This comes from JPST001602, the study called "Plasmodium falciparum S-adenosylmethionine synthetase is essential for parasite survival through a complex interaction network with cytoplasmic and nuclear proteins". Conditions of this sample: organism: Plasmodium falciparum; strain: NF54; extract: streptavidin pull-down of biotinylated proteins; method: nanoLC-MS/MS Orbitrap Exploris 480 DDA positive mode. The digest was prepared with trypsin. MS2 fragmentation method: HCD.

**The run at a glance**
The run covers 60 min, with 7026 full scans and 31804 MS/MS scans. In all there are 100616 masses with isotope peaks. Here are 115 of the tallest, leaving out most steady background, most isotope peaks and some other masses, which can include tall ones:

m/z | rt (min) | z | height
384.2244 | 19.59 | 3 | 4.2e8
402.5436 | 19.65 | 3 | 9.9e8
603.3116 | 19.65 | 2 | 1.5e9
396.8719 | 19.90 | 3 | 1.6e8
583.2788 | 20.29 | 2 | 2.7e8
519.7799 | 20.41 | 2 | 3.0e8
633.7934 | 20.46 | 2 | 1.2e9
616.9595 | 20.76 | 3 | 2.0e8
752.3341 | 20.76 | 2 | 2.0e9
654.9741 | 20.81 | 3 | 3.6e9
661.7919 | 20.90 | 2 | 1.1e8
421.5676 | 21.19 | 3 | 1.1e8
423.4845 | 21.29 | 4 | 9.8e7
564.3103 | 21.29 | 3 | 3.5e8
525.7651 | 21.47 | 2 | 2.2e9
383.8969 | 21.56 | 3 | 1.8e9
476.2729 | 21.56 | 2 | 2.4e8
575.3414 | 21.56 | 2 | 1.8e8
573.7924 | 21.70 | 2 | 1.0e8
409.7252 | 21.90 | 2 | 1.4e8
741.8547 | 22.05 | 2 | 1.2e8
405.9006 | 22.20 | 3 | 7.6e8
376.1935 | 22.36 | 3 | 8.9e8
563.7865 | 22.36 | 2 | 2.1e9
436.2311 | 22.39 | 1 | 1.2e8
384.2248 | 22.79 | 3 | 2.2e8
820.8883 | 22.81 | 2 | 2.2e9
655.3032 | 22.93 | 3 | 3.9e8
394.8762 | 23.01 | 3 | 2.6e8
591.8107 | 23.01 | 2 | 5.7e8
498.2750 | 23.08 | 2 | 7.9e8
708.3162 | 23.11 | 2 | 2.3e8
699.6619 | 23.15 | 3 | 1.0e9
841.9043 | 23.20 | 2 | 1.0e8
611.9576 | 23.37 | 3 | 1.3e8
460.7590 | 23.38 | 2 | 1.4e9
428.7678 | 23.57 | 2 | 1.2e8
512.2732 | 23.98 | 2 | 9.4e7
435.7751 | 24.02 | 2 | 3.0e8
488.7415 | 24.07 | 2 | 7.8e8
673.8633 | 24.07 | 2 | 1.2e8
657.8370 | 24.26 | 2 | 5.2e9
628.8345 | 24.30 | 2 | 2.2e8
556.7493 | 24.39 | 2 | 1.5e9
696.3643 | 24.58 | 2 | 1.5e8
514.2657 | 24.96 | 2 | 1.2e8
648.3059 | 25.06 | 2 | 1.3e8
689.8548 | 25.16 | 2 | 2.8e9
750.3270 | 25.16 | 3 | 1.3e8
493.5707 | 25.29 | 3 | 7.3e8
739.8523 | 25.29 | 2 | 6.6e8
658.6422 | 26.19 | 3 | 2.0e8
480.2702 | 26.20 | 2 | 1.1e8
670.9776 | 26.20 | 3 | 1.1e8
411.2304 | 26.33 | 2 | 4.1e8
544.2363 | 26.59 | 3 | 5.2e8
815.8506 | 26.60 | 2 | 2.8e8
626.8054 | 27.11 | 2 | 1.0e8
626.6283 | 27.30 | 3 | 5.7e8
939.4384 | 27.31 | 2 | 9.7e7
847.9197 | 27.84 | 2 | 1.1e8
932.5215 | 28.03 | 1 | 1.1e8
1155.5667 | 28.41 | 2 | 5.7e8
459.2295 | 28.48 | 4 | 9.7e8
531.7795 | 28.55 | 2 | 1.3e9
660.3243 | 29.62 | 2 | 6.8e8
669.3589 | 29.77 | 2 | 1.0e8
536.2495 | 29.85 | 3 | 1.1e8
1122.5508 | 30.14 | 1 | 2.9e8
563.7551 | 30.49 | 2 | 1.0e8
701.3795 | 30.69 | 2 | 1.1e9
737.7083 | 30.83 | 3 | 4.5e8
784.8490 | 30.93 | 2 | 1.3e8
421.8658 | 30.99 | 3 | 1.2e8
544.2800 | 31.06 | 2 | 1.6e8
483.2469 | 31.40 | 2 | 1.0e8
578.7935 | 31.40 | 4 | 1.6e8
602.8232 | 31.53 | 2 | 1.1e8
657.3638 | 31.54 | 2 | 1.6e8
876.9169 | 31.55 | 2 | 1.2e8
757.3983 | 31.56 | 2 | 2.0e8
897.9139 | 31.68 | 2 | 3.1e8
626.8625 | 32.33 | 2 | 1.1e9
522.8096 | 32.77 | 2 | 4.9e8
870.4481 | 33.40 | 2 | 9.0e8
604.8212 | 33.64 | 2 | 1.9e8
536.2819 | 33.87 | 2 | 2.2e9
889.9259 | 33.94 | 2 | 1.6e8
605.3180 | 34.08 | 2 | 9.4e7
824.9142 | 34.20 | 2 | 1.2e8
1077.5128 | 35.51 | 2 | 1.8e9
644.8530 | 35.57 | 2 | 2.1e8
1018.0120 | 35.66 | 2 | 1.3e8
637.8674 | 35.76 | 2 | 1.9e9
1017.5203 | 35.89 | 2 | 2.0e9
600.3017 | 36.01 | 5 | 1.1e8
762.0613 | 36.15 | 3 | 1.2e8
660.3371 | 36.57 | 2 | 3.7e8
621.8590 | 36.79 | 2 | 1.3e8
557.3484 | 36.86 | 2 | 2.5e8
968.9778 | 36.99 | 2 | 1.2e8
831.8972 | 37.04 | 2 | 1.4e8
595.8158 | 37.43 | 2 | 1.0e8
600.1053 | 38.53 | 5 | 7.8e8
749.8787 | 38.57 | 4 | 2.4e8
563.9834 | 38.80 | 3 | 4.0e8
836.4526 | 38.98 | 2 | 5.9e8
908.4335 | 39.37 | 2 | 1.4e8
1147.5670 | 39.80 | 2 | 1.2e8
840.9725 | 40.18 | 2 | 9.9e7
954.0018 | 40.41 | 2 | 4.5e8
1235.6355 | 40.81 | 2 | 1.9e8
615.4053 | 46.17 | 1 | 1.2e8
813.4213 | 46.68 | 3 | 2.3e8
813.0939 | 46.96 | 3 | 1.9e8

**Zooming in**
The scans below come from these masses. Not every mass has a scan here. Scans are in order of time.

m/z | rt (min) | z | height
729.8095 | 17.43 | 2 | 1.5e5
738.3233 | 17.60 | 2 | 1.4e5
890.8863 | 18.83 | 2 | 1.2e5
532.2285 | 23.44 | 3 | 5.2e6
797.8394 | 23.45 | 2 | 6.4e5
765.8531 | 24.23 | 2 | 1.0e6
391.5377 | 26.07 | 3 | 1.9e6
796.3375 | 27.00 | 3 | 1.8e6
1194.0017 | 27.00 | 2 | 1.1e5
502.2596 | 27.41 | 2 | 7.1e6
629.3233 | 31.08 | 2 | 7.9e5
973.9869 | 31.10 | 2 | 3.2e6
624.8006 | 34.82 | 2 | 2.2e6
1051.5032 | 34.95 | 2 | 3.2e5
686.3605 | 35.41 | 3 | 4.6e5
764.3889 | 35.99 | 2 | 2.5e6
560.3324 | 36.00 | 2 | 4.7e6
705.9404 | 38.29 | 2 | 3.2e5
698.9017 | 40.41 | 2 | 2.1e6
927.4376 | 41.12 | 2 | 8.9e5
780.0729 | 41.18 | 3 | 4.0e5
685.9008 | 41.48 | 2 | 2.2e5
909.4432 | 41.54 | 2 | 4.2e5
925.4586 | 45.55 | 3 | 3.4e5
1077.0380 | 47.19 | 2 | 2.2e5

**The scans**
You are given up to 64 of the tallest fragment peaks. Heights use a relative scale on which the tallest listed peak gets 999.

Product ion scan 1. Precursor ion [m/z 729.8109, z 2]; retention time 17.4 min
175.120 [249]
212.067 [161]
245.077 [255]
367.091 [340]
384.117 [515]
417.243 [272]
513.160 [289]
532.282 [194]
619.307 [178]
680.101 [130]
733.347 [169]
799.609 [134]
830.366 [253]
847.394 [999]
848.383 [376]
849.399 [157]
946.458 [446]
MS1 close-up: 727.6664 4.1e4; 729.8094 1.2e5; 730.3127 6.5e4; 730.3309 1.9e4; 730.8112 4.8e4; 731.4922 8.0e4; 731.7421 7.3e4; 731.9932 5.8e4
Rank 1: N[Ammonia-loss]NGDEVNNSDIER
Confidence: speculative, 35%
Competing matches: NN[Ammonia-loss]GDEVNNSDIER - speculative, 35%; something unlisted - speculative, 30%
Too few site-determining ions to place the modification firmly.
Matched peaks (best match): y1 at 175.120, b2 at 212.067, int(DE) at 245.077, b4-17 at 367.091, b4 at 384.117, y3 at 417.243, b5 at 513.160, y4 at 532.282, y5 at 619.307, y6 at 733.347, y7-17 at 830.366, y7 at 847.394, y8 at 946.458

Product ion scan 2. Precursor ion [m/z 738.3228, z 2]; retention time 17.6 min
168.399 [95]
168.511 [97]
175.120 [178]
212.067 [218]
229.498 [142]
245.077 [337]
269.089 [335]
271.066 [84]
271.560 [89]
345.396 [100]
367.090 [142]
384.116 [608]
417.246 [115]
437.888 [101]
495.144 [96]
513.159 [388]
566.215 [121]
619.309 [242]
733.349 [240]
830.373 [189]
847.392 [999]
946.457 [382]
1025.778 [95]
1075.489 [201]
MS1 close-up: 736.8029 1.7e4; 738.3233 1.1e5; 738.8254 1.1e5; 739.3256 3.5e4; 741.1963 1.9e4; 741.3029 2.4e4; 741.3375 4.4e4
Rank 1: NNGDEVNNSDIER
Confidence: firm, 99%
Competing matches: none found
Matched peaks: y1 at 175.120, b2-17 at 212.067, int(DE) at 245.077, b3-17 at 269.089, b4-17 at 384.116, y3 at 417.246, b5-17 at 513.159, y5 at 619.309, y6 at 733.349, y7-17 at 830.373, y7 at 847.392, y8 at 946.457, y9 at 1075.489

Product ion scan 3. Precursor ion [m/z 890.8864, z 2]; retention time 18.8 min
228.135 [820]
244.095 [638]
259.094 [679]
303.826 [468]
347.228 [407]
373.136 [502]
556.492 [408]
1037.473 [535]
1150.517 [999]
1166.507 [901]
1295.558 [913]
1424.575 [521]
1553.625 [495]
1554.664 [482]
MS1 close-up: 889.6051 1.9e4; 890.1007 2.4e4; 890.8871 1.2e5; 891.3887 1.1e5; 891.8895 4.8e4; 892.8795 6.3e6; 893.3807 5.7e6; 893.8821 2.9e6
Rank 1: INEEEEEEEESSSLK
Confidence: good, 90%
Competing matches: none found
Matched peaks: b2 at 228.135, int(NE) at 244.095, int(EE) at 259.094, y3 at 347.228, int(NEE) at 373.136, y9 at 1037.473, y10 at 1166.507, y11 at 1295.558, y12 at 1424.575, y13 at 1553.625

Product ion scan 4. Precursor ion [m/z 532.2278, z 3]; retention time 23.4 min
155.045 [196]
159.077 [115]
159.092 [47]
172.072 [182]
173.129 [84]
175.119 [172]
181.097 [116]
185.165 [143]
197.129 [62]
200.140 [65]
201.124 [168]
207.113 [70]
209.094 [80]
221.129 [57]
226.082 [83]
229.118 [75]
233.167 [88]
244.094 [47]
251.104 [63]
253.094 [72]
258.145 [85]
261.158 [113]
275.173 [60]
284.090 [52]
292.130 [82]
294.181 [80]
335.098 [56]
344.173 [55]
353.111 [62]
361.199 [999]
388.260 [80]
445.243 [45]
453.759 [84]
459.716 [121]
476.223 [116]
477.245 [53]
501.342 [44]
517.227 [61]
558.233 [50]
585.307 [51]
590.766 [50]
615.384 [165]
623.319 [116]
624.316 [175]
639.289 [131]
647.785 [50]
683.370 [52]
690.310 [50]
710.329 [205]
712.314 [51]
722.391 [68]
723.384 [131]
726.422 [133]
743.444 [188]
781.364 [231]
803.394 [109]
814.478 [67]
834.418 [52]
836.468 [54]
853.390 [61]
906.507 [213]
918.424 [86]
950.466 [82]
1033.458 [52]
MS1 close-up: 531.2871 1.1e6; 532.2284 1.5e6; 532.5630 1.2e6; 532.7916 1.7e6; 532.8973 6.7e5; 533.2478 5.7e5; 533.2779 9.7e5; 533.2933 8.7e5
Rank 1: GNENFDHAAYDWR
Confidence: firm, 99%
Competing matches: none found
Matched peaks: b2-17 at 155.045, immonium W at 159.092, b2 at 172.072, y1 at 175.119, int(NE-18) at 226.082, int(NE) at 244.094, int(DH) at 253.094, b3-17 at 284.090, y2-17 at 344.173, y2 at 361.199, y7^2 at 459.716, y3 at 476.223, y8^2 at 517.227, y9^2 at 590.766, y4 at 639.289, y10^2 at 647.785, y5 at 710.329, y11^2 at 712.314, y6 at 781.364, y7 at 918.424, y8 at 1033.458

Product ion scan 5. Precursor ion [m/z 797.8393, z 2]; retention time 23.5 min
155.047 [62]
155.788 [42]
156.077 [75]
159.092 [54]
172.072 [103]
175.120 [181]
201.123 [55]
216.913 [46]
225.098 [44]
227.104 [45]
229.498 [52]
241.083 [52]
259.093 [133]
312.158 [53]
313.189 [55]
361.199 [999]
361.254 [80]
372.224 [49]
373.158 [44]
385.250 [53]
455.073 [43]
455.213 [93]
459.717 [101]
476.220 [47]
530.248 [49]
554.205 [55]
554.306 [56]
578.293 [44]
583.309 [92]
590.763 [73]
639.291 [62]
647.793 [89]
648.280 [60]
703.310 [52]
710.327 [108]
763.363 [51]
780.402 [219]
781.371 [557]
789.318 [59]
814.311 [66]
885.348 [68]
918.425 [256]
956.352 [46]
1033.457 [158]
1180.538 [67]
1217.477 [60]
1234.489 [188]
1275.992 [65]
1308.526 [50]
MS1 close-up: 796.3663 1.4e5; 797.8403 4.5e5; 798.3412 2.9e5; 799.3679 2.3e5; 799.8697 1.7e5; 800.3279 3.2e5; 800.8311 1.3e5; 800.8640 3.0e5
The same neutral mass as scan 4, in a different charge state and at about the same time. The peaks in common include scan 4's y4, y5, y6, y7, y7^2, y8, y9^2 and y10^2.
Rank 1: GNENFDHAAYDWR
Confidence: firm, 99%
Competing matches: none found
Matched peaks: b2-17 at 155.047, immonium W at 159.092, b2 at 172.072, y1 at 175.120, y2 at 361.199, y7^2 at 459.717, y3 at 476.220, y9^2 at 590.763, y4 at 639.291, y10^2 at 647.793, y11-18^2 at 703.310, y5 at 710.327, y6-18 at 763.363, y6 at 781.371, prec-17^2 at 789.318, b7 at 814.311, b8 at 885.348, y7 at 918.425, y8 at 1033.457, y9 at 1180.538, b11 at 1234.489

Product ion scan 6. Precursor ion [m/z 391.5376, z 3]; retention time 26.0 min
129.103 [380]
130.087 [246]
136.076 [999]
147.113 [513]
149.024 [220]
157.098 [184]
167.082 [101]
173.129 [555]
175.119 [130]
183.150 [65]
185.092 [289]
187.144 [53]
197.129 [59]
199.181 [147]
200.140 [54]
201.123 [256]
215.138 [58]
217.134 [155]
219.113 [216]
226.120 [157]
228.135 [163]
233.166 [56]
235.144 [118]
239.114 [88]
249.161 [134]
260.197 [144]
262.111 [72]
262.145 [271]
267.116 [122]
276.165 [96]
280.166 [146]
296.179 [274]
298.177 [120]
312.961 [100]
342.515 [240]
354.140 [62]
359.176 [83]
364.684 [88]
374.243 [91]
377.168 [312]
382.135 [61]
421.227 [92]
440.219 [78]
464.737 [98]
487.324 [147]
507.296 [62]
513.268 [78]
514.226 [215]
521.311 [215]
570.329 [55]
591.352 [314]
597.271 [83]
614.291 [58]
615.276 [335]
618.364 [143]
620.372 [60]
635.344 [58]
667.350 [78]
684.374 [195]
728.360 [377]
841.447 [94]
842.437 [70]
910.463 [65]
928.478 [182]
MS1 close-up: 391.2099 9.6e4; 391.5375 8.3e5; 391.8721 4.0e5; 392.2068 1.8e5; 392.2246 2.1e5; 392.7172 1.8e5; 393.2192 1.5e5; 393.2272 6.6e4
Rank 1: FPSLITHN[Deamidated]DK
Confidence: firm, 99%
Competing matches: none found
Matched peaks: y1-18 at 129.103, y1-17 at 130.087, y1 at 147.113, a2 at 217.134, int(PSL-18) at 280.166, int(PSL) at 298.177, y9^3 at 342.515, int(THN[Deamidated]) at 354.140, y6^2 at 364.684, y3 at 377.168, y7^2 at 421.227, y8^2 at 464.737, y9^2 at 513.268, y4 at 514.226, y5-18 at 597.271, y5 at 615.276, y6 at 728.360, y7 at 841.447, y8-18 at 910.463, y8 at 928.478

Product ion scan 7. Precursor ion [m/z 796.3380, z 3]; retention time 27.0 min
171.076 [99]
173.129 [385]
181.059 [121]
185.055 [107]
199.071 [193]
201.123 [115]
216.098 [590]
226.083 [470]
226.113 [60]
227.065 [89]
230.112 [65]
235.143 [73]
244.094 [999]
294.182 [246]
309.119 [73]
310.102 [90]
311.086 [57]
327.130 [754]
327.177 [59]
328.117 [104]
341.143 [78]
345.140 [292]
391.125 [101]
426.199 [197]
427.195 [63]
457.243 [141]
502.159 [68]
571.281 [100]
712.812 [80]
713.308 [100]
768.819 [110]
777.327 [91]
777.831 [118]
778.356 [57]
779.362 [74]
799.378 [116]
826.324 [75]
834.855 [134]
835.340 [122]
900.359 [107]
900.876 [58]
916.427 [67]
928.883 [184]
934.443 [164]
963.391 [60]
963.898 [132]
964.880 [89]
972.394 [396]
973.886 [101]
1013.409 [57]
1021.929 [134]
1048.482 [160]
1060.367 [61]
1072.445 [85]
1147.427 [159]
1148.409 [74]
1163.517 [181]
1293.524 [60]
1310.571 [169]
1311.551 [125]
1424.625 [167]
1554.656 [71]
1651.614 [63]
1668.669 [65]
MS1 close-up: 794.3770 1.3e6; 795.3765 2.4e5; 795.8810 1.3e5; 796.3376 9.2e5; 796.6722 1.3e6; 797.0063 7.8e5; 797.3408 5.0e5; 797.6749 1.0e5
Rank 1: NETVSGMDENFDNHPENYFK
Confidence: firm, 99%
Competing matches: none found
Matched peaks: int(TV-28) at 173.129, int(TV) at 201.123, a2 at 216.098, b2-18 at 226.083, b2-17 at 227.065, b2 at 244.094, y2 at 294.182, b3-18 at 327.130, b3-17 at 328.117, int(PEN) at 341.143, b3 at 345.140, int(SGMD) at 391.125, b4-18 at 426.199, y3 at 457.243, y4 at 571.281, y11^2 at 712.812, y11^2 iso1 at 713.308, y12-17^2 at 768.819, y12^2 at 777.327, y12^2 iso1 at 777.831, y6-18 at 779.362, y13-17^2 at 826.324, y13^2 at 834.855, b15-18^2 at 835.340, y14^2 at 900.359, y7-18 at 916.427, y15^2 at 928.883, y7 at 934.443, b9 at 963.391, y16-17^2 at 963.898, y16^2 at 972.394, y17-17^2 at 1013.409, y17^2 at 1021.929, y8 at 1048.482, y18^2 at 1072.445, y9 at 1163.517, y10 at 1310.571, y11 at 1424.625, y13 at 1668.669

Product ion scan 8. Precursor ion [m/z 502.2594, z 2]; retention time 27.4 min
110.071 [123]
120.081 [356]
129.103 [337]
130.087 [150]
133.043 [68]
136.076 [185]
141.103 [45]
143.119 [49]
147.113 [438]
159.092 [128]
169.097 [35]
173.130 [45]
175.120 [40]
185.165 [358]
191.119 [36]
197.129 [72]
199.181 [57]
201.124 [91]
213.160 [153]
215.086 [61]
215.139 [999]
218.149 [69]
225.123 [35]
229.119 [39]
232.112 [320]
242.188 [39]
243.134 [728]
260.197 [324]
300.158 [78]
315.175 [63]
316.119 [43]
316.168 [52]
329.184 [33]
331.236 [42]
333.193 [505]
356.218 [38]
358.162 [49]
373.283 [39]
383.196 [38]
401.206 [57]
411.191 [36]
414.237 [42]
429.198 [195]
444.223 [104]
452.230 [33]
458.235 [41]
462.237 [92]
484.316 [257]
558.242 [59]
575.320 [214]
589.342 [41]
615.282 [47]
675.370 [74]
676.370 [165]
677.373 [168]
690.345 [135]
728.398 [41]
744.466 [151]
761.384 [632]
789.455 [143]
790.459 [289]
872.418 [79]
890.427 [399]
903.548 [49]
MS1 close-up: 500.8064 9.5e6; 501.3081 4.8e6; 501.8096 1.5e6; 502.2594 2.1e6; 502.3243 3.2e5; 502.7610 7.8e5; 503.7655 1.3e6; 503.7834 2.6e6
Rank 1: LEADLEWK
Confidence: firm, 99%
Competing matches: none found
Matched peaks: y1-18 at 129.103, y1-17 at 130.087, y1 at 147.113, immonium W at 159.092, int(DL-28) at 201.124, a2 at 215.139, b2-18 at 225.123, int(DL) at 229.119, b2 at 243.134, int(ADL) at 300.158, y2-17 at 316.168, y2 at 333.193, int(DLE) at 358.162, a4 at 401.206, b4-18 at 411.191, b4 at 429.198, y3-18 at 444.223, y3 at 462.237, y4 at 575.320, y5 at 690.345, y6 at 761.384, y7-18 at 872.418, y7 at 890.427

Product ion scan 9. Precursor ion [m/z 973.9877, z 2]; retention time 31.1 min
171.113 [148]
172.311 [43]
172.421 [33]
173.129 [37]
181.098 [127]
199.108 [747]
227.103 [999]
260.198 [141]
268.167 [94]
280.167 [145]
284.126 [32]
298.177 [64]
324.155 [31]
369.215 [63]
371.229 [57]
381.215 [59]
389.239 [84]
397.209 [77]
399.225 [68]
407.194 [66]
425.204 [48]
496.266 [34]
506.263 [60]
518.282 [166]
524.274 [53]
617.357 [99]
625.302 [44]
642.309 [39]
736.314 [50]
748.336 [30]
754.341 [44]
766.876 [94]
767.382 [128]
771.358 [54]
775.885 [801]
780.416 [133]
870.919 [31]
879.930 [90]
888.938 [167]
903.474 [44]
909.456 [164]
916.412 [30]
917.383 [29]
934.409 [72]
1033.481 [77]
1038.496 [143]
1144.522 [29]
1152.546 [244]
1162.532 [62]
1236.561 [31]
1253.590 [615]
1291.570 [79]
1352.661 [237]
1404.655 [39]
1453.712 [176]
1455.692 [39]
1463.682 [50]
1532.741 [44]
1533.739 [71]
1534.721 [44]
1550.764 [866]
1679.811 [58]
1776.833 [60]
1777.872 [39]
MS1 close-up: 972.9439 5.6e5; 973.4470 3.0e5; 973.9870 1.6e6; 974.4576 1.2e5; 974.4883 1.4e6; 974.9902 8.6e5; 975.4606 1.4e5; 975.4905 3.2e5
Rank 1: GLPEPTVTNEEYVEELK
Confidence: firm, 99%
Competing matches: none found
Matched peaks: b2 at 171.113, int(PT-18) at 181.098, int(PT) at 199.108, int(PE) at 227.103, y2 at 260.198, b3 at 268.167, int(PTV-18) at 280.167, int(PTV) at 298.177, int(PEP) at 324.155, a4 at 369.215, y3-18 at 371.229, y3 at 389.239, b4 at 397.209, int(PTVT) at 399.225, int(PEPT) at 425.204, y4 at 518.282, int(PEPTV) at 524.274, y5 at 617.357, int(PTVTNE) at 642.309, y13-18^2 at 766.876, y13-18^2 iso1 at 767.382, y13^2 at 775.885, y6 at 780.416, y15-18^2 at 879.930, y15^2 at 888.938, y9 at 1152.546, y10-17 at 1236.561, y10 at 1253.590, y11 at 1352.661, y12 at 1453.712, y13-18 at 1532.741, y13-17 at 1533.739, y13 at 1550.764, y14 at 1679.811

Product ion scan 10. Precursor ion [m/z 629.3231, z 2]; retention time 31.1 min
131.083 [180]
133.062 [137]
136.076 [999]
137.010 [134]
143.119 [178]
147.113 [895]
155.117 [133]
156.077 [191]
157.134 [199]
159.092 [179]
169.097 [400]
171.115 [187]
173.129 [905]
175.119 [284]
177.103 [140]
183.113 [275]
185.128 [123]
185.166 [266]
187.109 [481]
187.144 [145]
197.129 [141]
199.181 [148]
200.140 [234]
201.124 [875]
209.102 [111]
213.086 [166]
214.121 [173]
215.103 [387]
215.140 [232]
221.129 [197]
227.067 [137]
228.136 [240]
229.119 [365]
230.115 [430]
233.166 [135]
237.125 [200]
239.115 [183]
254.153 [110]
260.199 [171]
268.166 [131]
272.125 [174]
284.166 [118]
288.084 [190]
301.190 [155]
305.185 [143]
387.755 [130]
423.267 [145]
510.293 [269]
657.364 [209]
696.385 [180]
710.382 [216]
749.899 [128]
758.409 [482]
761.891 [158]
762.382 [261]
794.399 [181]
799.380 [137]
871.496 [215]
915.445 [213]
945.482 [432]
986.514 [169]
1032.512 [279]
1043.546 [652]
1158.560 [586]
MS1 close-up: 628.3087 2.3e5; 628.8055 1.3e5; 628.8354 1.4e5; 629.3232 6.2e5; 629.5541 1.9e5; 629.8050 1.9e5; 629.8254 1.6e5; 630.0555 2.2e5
Rank 1: VDGDLTFSYIK
Confidence: firm, 99%
Competing matches: none found
Matched peaks: immonium Y at 136.076, y1 at 147.113, a2 at 187.109, b2 at 215.103, y2 at 260.199, b3 at 272.125, int(DGD) at 288.084, y3 at 423.267, y4 at 510.293, y5 at 657.364, y6 at 758.409, y7 at 871.496, y8 at 986.514, y9 at 1043.546, y10 at 1158.560

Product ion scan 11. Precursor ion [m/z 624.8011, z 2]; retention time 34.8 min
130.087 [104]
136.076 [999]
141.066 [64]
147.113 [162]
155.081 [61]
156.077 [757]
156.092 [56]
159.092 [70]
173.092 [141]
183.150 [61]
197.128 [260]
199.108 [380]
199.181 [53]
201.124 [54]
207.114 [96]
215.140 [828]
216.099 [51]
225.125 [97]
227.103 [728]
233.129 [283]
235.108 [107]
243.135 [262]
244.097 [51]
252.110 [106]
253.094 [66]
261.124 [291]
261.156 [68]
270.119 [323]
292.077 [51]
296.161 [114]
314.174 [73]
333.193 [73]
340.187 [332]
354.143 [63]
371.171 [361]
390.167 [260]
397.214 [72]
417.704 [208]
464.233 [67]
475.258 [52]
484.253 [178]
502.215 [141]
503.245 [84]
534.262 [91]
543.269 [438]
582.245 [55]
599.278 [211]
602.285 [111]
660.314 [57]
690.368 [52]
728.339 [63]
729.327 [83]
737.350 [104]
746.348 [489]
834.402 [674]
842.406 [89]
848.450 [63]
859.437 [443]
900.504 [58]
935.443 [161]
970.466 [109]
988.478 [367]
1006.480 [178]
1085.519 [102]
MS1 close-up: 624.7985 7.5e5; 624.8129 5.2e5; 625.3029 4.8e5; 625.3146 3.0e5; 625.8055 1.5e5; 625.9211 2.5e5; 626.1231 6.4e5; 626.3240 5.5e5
Rank 1: YPELFDLTNH
Confidence: firm, 99%
Competing matches: none found
Matched peaks: immonium Y at 136.076, y1 at 156.077, int(LT-18) at 197.128, int(PE-28) at 199.108, int(LT) at 215.140, int(TN) at 216.099, int(PE) at 227.103, a2 at 233.129, y2-18 at 252.110, y2-17 at 253.094, b2 at 261.124, y2 at 270.119, int(PEL) at 340.187, y3-17 at 354.143, y3 at 371.171, b3 at 390.167, a4 at 475.258, y4 at 484.253, b4 at 503.245, y9-18^2 at 534.262, y9^2 at 543.269, y5-17 at 582.245, y5 at 599.278, int(PELFD) at 602.285, y6-18 at 728.339, y6-17 at 729.327, y6 at 746.348, y7-17 at 842.406, y7 at 859.437, y8-18 at 970.466, y8 at 988.478, y9 at 1085.519
Apparently also in the isolation window: ELATPLC[Carbamidomethyl]MWK (2+), giving y1 at 147.113, b2 at 243.135, b3 at 314.174, y2 at 333.193, y3 at 464.233, y5 at 737.350, y6 at 834.402, y7 at 935.443, y8 at 1006.480

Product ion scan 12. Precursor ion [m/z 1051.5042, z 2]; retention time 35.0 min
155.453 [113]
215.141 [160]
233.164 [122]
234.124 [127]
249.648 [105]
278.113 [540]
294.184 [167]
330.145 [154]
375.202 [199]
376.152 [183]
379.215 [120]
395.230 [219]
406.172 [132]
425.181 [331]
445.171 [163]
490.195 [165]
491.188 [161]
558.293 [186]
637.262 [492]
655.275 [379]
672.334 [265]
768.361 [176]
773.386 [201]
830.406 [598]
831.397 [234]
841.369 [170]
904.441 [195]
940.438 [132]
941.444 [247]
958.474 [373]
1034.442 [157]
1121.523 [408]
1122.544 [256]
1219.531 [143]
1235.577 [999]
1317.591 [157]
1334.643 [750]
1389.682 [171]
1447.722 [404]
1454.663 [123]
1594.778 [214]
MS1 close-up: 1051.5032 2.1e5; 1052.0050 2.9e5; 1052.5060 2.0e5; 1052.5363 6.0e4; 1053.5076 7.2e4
Rank 1: ETYNFLVNYQGTNYTFK
Confidence: firm, 99%
Competing matches: none found
Matched peaks: int(YN) at 278.113, y2 at 294.184, int(NFL) at 375.202, b3-18 at 376.152, y3 at 395.230, int(NYQ) at 406.172, int(YNF) at 425.181, b4-18 at 490.195, y4 at 558.293, b5-18 at 637.262, b5 at 655.275, y5 at 672.334, b6 at 768.361, y6 at 773.386, y7 at 830.406, y8-17 at 941.444, y8 at 958.474, y9 at 1121.523, y10 at 1235.577, y11 at 1334.643, y12 at 1447.722, y13 at 1594.778

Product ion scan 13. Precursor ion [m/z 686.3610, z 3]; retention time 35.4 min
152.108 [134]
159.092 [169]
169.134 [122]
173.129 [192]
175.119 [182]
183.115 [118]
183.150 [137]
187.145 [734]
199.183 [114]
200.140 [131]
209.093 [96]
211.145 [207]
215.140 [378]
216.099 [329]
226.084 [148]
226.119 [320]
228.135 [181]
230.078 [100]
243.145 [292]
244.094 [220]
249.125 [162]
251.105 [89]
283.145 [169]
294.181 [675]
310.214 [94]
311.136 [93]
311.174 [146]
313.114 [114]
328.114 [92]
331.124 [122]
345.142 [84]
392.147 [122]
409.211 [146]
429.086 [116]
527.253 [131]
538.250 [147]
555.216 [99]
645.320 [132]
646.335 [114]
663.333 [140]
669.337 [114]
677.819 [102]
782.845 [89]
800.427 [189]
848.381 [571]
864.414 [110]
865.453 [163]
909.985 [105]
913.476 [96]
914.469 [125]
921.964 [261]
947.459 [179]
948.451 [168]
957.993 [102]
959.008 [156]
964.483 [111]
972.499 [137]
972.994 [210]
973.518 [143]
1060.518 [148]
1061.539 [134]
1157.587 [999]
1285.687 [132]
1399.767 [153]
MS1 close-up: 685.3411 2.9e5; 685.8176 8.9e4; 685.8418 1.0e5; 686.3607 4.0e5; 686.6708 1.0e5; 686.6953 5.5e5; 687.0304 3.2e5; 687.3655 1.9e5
Rank 1: LTNESLNKPLVYFEDFK
Confidence: firm, 99%
Competing matches: none found
Matched peaks: int(PL-28) at 183.150, a2 at 187.145, int(LN-28) at 200.140, int(PL) at 211.145, b2 at 215.140, int(TN) at 216.099, int(NE-18) at 226.084, int(LN) at 228.135, int(NK) at 243.145, int(NE) at 244.094, y2 at 294.181, int(PLV) at 310.214, b3-18 at 311.174, int(NES-18) at 313.114, int(NES) at 331.124, int(TNE) at 345.142, int(FED) at 392.147, y3 at 409.211, b5-18 at 527.253, y4 at 538.250, y13^2 at 800.427, y6 at 848.381, y15^2 at 921.964, y7 at 947.459, y16^2 at 972.499, y16^2 iso1 at 972.994, y8 at 1060.518, y9 at 1157.587, y10 at 1285.687

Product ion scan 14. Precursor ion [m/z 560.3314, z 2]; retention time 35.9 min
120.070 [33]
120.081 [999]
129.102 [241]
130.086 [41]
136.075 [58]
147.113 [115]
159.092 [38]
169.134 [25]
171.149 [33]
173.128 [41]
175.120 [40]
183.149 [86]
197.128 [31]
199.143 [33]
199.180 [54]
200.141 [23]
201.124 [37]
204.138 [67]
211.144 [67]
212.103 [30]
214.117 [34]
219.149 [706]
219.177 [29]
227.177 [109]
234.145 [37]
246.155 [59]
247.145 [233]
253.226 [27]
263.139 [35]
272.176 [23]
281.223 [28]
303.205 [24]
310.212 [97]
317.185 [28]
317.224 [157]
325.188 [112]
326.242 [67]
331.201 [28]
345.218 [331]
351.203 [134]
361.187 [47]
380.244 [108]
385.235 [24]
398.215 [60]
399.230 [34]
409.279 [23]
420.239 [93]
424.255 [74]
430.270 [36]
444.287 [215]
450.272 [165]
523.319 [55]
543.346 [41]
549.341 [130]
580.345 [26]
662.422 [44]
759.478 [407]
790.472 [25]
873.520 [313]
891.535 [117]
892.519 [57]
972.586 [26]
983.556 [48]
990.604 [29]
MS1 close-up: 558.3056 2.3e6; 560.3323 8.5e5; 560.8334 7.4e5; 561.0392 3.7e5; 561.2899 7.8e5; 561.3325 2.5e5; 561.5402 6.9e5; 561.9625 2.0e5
Rank 1: FVNPIVVGFK
Confidence: firm, 99%
Competing matches: none found
Matched peaks: immonium F at 120.081, y1-18 at 129.102, y1-17 at 130.086, y1 at 147.113, int(VV-28) at 171.149, int(PI-28) at 183.149, int(VV) at 199.143, int(PI) at 211.144, int(NP) at 212.103, int(VN) at 214.117, a2 at 219.149, b2 at 247.145, int(PIV) at 310.212, int(NPI) at 325.188, y3 at 351.203, b3 at 361.187, y7^2 at 380.244, int(PIVV) at 409.279, int(VNPI) at 424.255, y4 at 450.272, y5 at 549.341, y6 at 662.422, y7 at 759.478, y8 at 873.520, y9 at 972.586

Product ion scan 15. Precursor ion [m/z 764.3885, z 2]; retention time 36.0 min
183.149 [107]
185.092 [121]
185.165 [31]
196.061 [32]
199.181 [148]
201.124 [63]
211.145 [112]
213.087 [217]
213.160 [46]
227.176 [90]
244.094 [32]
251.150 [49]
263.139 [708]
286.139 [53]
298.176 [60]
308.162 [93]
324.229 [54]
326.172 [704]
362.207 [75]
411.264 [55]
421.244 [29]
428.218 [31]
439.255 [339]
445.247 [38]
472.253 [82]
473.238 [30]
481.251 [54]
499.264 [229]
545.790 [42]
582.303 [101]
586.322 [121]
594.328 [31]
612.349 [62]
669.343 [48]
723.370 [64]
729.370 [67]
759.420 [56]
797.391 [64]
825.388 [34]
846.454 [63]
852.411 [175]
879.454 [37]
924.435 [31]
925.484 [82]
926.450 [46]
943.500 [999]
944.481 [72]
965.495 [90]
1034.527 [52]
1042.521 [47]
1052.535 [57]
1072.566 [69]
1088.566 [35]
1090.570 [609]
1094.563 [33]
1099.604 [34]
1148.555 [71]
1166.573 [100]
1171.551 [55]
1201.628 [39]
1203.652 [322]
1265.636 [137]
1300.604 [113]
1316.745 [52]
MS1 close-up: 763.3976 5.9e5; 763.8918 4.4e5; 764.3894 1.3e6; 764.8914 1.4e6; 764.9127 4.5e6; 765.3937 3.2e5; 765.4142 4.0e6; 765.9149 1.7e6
Rank 1: HLLETEELSNVPF
Confidence: firm, 99%
Competing matches: none found
Matched peaks: b2 at 251.150, y2 at 263.139, y3 at 362.207, b5 at 594.328, b6 at 723.370, b7 at 852.411, b8 at 965.495, b9-18 at 1034.527, b9 at 1052.535, b10-18 at 1148.555, b10 at 1166.573, b11 at 1265.636

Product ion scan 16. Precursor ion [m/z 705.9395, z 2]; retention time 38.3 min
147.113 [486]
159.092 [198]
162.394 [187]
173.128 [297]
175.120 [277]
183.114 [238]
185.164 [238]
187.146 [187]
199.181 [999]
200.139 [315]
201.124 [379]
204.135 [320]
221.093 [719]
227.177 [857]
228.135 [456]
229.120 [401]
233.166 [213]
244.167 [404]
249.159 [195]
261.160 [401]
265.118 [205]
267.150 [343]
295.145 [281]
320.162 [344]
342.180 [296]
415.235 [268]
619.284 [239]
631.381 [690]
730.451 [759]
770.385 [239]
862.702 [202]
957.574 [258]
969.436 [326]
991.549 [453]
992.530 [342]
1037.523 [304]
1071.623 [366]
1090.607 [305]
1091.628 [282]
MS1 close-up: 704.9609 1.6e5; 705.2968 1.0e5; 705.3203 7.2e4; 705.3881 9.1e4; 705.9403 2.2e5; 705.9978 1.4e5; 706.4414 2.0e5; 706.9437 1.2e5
Rank 1: LLINNLVAGSVIGK
Confidence: firm, 99%
Competing matches: none found
Matched peaks: y1 at 147.113, a2 at 199.181, y2 at 204.135, b2 at 227.177, int(VAG) at 228.135, int(INN) at 342.180, y7 at 631.381, y8 at 730.451, y10 at 957.574, y11 at 1071.623

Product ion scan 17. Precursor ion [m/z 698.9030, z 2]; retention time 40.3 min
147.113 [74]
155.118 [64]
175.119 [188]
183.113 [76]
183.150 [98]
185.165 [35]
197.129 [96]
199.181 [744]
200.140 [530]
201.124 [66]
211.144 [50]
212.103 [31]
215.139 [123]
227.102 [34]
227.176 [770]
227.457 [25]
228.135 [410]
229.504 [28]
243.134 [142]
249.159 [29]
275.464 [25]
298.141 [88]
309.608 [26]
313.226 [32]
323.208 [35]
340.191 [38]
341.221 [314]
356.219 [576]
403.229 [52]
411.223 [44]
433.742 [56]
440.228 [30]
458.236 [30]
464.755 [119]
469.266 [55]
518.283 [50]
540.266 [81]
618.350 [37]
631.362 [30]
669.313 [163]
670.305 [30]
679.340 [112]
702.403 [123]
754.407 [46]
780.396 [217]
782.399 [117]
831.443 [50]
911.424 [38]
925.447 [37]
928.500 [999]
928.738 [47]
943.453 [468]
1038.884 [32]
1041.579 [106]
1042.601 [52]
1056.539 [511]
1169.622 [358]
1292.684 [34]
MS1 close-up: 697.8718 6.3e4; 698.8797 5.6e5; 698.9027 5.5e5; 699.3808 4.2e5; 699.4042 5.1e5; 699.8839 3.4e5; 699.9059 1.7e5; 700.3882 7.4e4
Rank 1: LLEIPEALEELK
Confidence: firm, 99%
Competing matches: none found
Matched peaks: y1 at 147.113, int(IP-28) at 183.150, a2 at 199.181, int(IP) at 211.144, int(LE-28) at 215.139, int(PE) at 227.102, b2 at 227.176, int(LE) at 243.134, int(PEA) at 298.141, b3 at 356.219, int(IPEA) at 411.223, y8^2 at 464.755, y4 at 518.283, int(PEALE) at 540.266, y5 at 631.362, int(PEALEE) at 669.313, y6 at 702.403, y7 at 831.443, y8 at 928.500, y9 at 1041.579
Apparently also in the isolation window: NLLLYTFELDR (2+), giving y1 at 175.119, b2 at 228.135, b3 at 341.221, y3 at 403.229, y5 at 679.340, y6 at 780.396, y7 at 943.453, y8 at 1056.539, y9 at 1169.622

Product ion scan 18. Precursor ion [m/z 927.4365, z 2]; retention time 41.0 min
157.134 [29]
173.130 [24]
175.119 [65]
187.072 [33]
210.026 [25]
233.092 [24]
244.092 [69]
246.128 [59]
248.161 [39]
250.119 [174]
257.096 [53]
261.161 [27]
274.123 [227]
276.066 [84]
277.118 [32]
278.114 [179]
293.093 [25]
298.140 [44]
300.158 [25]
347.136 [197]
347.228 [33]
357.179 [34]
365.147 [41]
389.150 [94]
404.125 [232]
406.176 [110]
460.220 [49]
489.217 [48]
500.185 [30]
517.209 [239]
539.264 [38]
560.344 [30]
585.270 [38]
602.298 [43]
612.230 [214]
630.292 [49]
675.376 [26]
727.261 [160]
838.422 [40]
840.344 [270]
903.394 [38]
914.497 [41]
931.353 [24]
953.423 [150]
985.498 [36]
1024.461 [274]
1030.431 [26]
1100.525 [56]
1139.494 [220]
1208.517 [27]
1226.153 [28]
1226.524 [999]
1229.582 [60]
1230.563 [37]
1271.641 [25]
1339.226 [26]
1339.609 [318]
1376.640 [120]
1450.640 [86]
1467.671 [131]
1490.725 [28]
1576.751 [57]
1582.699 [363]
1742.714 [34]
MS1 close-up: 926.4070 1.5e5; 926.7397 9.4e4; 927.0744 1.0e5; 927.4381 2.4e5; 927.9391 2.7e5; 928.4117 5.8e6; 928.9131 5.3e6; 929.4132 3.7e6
Rank 1: NYSIFEDFYDNVVTK
Confidence: firm, 99%
Competing matches: none found
Matched peaks: y2 at 248.161, a2 at 250.119, b2 at 278.114, b3-18 at 347.136, y3 at 347.228, b3 at 365.147, b4-18 at 460.220, y5 at 560.344, y6 at 675.376, y7 at 838.422, y8 at 985.498, y9 at 1100.525, y10 at 1229.582, y11 at 1376.640, y13 at 1576.751

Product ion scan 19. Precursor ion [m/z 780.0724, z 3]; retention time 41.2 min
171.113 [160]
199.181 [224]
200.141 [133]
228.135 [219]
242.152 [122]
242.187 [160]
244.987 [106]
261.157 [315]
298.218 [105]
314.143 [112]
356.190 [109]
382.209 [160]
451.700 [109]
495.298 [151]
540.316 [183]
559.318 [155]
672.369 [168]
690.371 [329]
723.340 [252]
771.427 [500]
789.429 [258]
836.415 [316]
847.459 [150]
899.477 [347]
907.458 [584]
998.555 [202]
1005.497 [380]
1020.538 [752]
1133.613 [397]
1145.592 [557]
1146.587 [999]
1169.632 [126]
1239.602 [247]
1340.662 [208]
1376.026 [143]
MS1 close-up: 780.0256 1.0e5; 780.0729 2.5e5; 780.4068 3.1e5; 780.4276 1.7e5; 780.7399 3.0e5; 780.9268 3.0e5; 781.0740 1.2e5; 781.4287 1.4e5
Rank 1: KLDDSIVQVTSFSEVMNALNK
Confidence: firm, 99%
Competing matches: none found
Matched peaks: b2 at 242.187, y2 at 261.157, y5 at 559.318, b6 at 672.369, y6 at 690.371, b7 at 771.427, y7 at 789.429, b8 at 899.477, b9 at 998.555, y9 at 1005.497, y11 at 1239.602, y12 at 1340.662

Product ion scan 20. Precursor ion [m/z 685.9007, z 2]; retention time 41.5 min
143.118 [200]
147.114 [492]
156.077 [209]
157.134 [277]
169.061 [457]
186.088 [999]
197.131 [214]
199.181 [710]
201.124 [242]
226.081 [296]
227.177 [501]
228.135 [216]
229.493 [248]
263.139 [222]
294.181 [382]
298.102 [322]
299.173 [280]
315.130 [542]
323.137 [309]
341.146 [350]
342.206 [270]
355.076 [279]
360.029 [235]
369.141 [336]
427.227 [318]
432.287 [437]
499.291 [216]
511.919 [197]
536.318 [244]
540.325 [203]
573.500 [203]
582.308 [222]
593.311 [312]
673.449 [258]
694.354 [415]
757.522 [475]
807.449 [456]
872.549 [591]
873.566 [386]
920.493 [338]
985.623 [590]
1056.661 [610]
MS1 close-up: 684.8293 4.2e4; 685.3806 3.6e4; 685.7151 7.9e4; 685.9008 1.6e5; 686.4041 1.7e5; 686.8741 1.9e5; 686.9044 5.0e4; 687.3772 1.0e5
Rank 1: ANEALDLLVTAIK
Confidence: firm, 99%
Competing matches: none found
Matched peaks: y1 at 147.114, b2-17 at 169.061, b2 at 186.088, b3-17 at 298.102, b3 at 315.130, int(LDL) at 342.206, b4-17 at 369.141, y4 at 432.287, y7 at 757.522, y8 at 872.549, y9 at 985.623, y10 at 1056.661

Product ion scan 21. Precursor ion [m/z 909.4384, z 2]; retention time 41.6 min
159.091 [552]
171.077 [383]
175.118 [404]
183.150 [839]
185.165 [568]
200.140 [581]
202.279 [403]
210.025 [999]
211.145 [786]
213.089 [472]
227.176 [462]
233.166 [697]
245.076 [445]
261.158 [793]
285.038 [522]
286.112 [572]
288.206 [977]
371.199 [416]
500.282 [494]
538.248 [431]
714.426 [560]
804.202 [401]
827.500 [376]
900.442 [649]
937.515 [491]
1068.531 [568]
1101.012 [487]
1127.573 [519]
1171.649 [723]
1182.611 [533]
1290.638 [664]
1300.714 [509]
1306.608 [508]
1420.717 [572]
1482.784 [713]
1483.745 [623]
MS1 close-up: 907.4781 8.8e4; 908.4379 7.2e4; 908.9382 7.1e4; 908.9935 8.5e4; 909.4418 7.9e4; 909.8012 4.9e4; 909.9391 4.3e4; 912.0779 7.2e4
Rank 1: no peptide assigned

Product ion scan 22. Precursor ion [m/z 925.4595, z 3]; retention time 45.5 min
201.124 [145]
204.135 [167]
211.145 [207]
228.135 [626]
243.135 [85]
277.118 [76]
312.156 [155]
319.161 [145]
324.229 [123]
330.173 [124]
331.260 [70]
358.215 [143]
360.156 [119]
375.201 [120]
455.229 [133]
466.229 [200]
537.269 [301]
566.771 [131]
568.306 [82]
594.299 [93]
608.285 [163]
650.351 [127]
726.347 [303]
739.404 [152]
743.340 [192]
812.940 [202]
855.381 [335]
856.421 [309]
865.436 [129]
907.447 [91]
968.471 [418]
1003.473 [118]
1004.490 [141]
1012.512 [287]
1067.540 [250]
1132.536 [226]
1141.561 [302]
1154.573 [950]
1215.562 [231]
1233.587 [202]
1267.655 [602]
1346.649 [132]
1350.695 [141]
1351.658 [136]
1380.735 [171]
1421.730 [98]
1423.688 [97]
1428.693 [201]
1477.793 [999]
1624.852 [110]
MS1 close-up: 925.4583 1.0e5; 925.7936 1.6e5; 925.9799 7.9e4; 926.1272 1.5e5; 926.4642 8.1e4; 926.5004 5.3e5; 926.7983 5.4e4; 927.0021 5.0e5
Rank 1: IDNRDEIFETISSLEFNTIAFDGK
Confidence: firm, 99%
Competing matches: none found
Matched peaks: a2 at 201.124, y2 at 204.135, y3 at 319.161, y4 at 466.229, y5 at 537.269, b9^2 at 566.771, b10-18^2 at 608.285, y6 at 650.351, b6 at 743.340, b7 at 856.421, y8 at 865.436, b8 at 1003.473, y9 at 1012.512, b9 at 1132.536, y10 at 1141.561, b10-18 at 1215.562, b10 at 1233.587, b11 at 1346.649, y13 at 1428.693, y15-18 at 1624.852

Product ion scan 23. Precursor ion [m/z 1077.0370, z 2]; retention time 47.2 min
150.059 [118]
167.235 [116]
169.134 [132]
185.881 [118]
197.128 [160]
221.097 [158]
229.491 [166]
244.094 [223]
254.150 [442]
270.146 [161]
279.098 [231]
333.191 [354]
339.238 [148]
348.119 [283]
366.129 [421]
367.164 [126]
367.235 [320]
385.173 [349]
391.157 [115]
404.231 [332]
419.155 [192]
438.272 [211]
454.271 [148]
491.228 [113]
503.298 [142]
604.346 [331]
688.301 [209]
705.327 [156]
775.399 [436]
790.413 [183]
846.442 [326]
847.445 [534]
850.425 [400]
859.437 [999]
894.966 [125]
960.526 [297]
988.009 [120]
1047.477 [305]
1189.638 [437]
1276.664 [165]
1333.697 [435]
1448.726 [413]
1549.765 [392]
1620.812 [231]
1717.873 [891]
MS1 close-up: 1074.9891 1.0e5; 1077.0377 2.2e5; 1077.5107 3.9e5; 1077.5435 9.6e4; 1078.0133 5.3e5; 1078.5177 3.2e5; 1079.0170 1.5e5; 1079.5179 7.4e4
Rank 1: DQVNTFDNIFIAPVGISTAM
Confidence: good, 85%
Competing matches: something unlisted - speculative, 15%
Matched peaks: y1 at 150.059, y2 at 221.097, b2 at 244.094, int(PVG) at 254.150, int(PVGI) at 367.235, y4-18 at 391.157, int(PVGIS) at 454.271, b6-17 at 688.301, b6 at 705.327, y8 at 775.399, y9 at 846.442, b9 at 1047.477, y13 at 1333.697, y14 at 1448.726

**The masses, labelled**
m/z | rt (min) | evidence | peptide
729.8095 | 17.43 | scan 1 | N[Ammonia-loss]NGDEVNNSDIER (only a guess)
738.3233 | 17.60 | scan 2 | NNGDEVNNSDIER
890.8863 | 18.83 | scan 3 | INEEEEEEEESSSLK
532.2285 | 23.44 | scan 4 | GNENFDHAAYDWR
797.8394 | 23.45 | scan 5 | GNENFDHAAYDWR
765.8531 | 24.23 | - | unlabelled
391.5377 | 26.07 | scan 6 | FPSLITHN[Deamidated]DK
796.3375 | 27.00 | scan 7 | NETVSGMDENFDNHPENYFK
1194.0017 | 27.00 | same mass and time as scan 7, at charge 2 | NETVSGMDENFDNHPENYFK
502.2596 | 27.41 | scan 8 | LEADLEWK
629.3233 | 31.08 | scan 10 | VDGDLTFSYIK
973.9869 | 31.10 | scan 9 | GLPEPTVTNEEYVEELK
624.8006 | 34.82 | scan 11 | YPELFDLTNH
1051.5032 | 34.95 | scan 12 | ETYNFLVNYQGTNYTFK
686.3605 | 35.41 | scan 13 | LTNESLNKPLVYFEDFK
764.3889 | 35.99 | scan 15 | HLLETEELSNVPF
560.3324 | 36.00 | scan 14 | FVNPIVVGFK
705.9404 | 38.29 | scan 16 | LLINNLVAGSVIGK
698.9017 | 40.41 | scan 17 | LLEIPEALEELK
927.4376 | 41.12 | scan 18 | NYSIFEDFYDNVVTK
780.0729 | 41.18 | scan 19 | KLDDSIVQVTSFSEVMNALNK
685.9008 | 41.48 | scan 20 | ANEALDLLVTAIK
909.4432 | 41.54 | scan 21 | unlabelled
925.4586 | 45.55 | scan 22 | IDNRDEIFETISSLEFNTIAFDGK
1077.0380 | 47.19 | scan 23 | DQVNTFDNIFIAPVGISTAM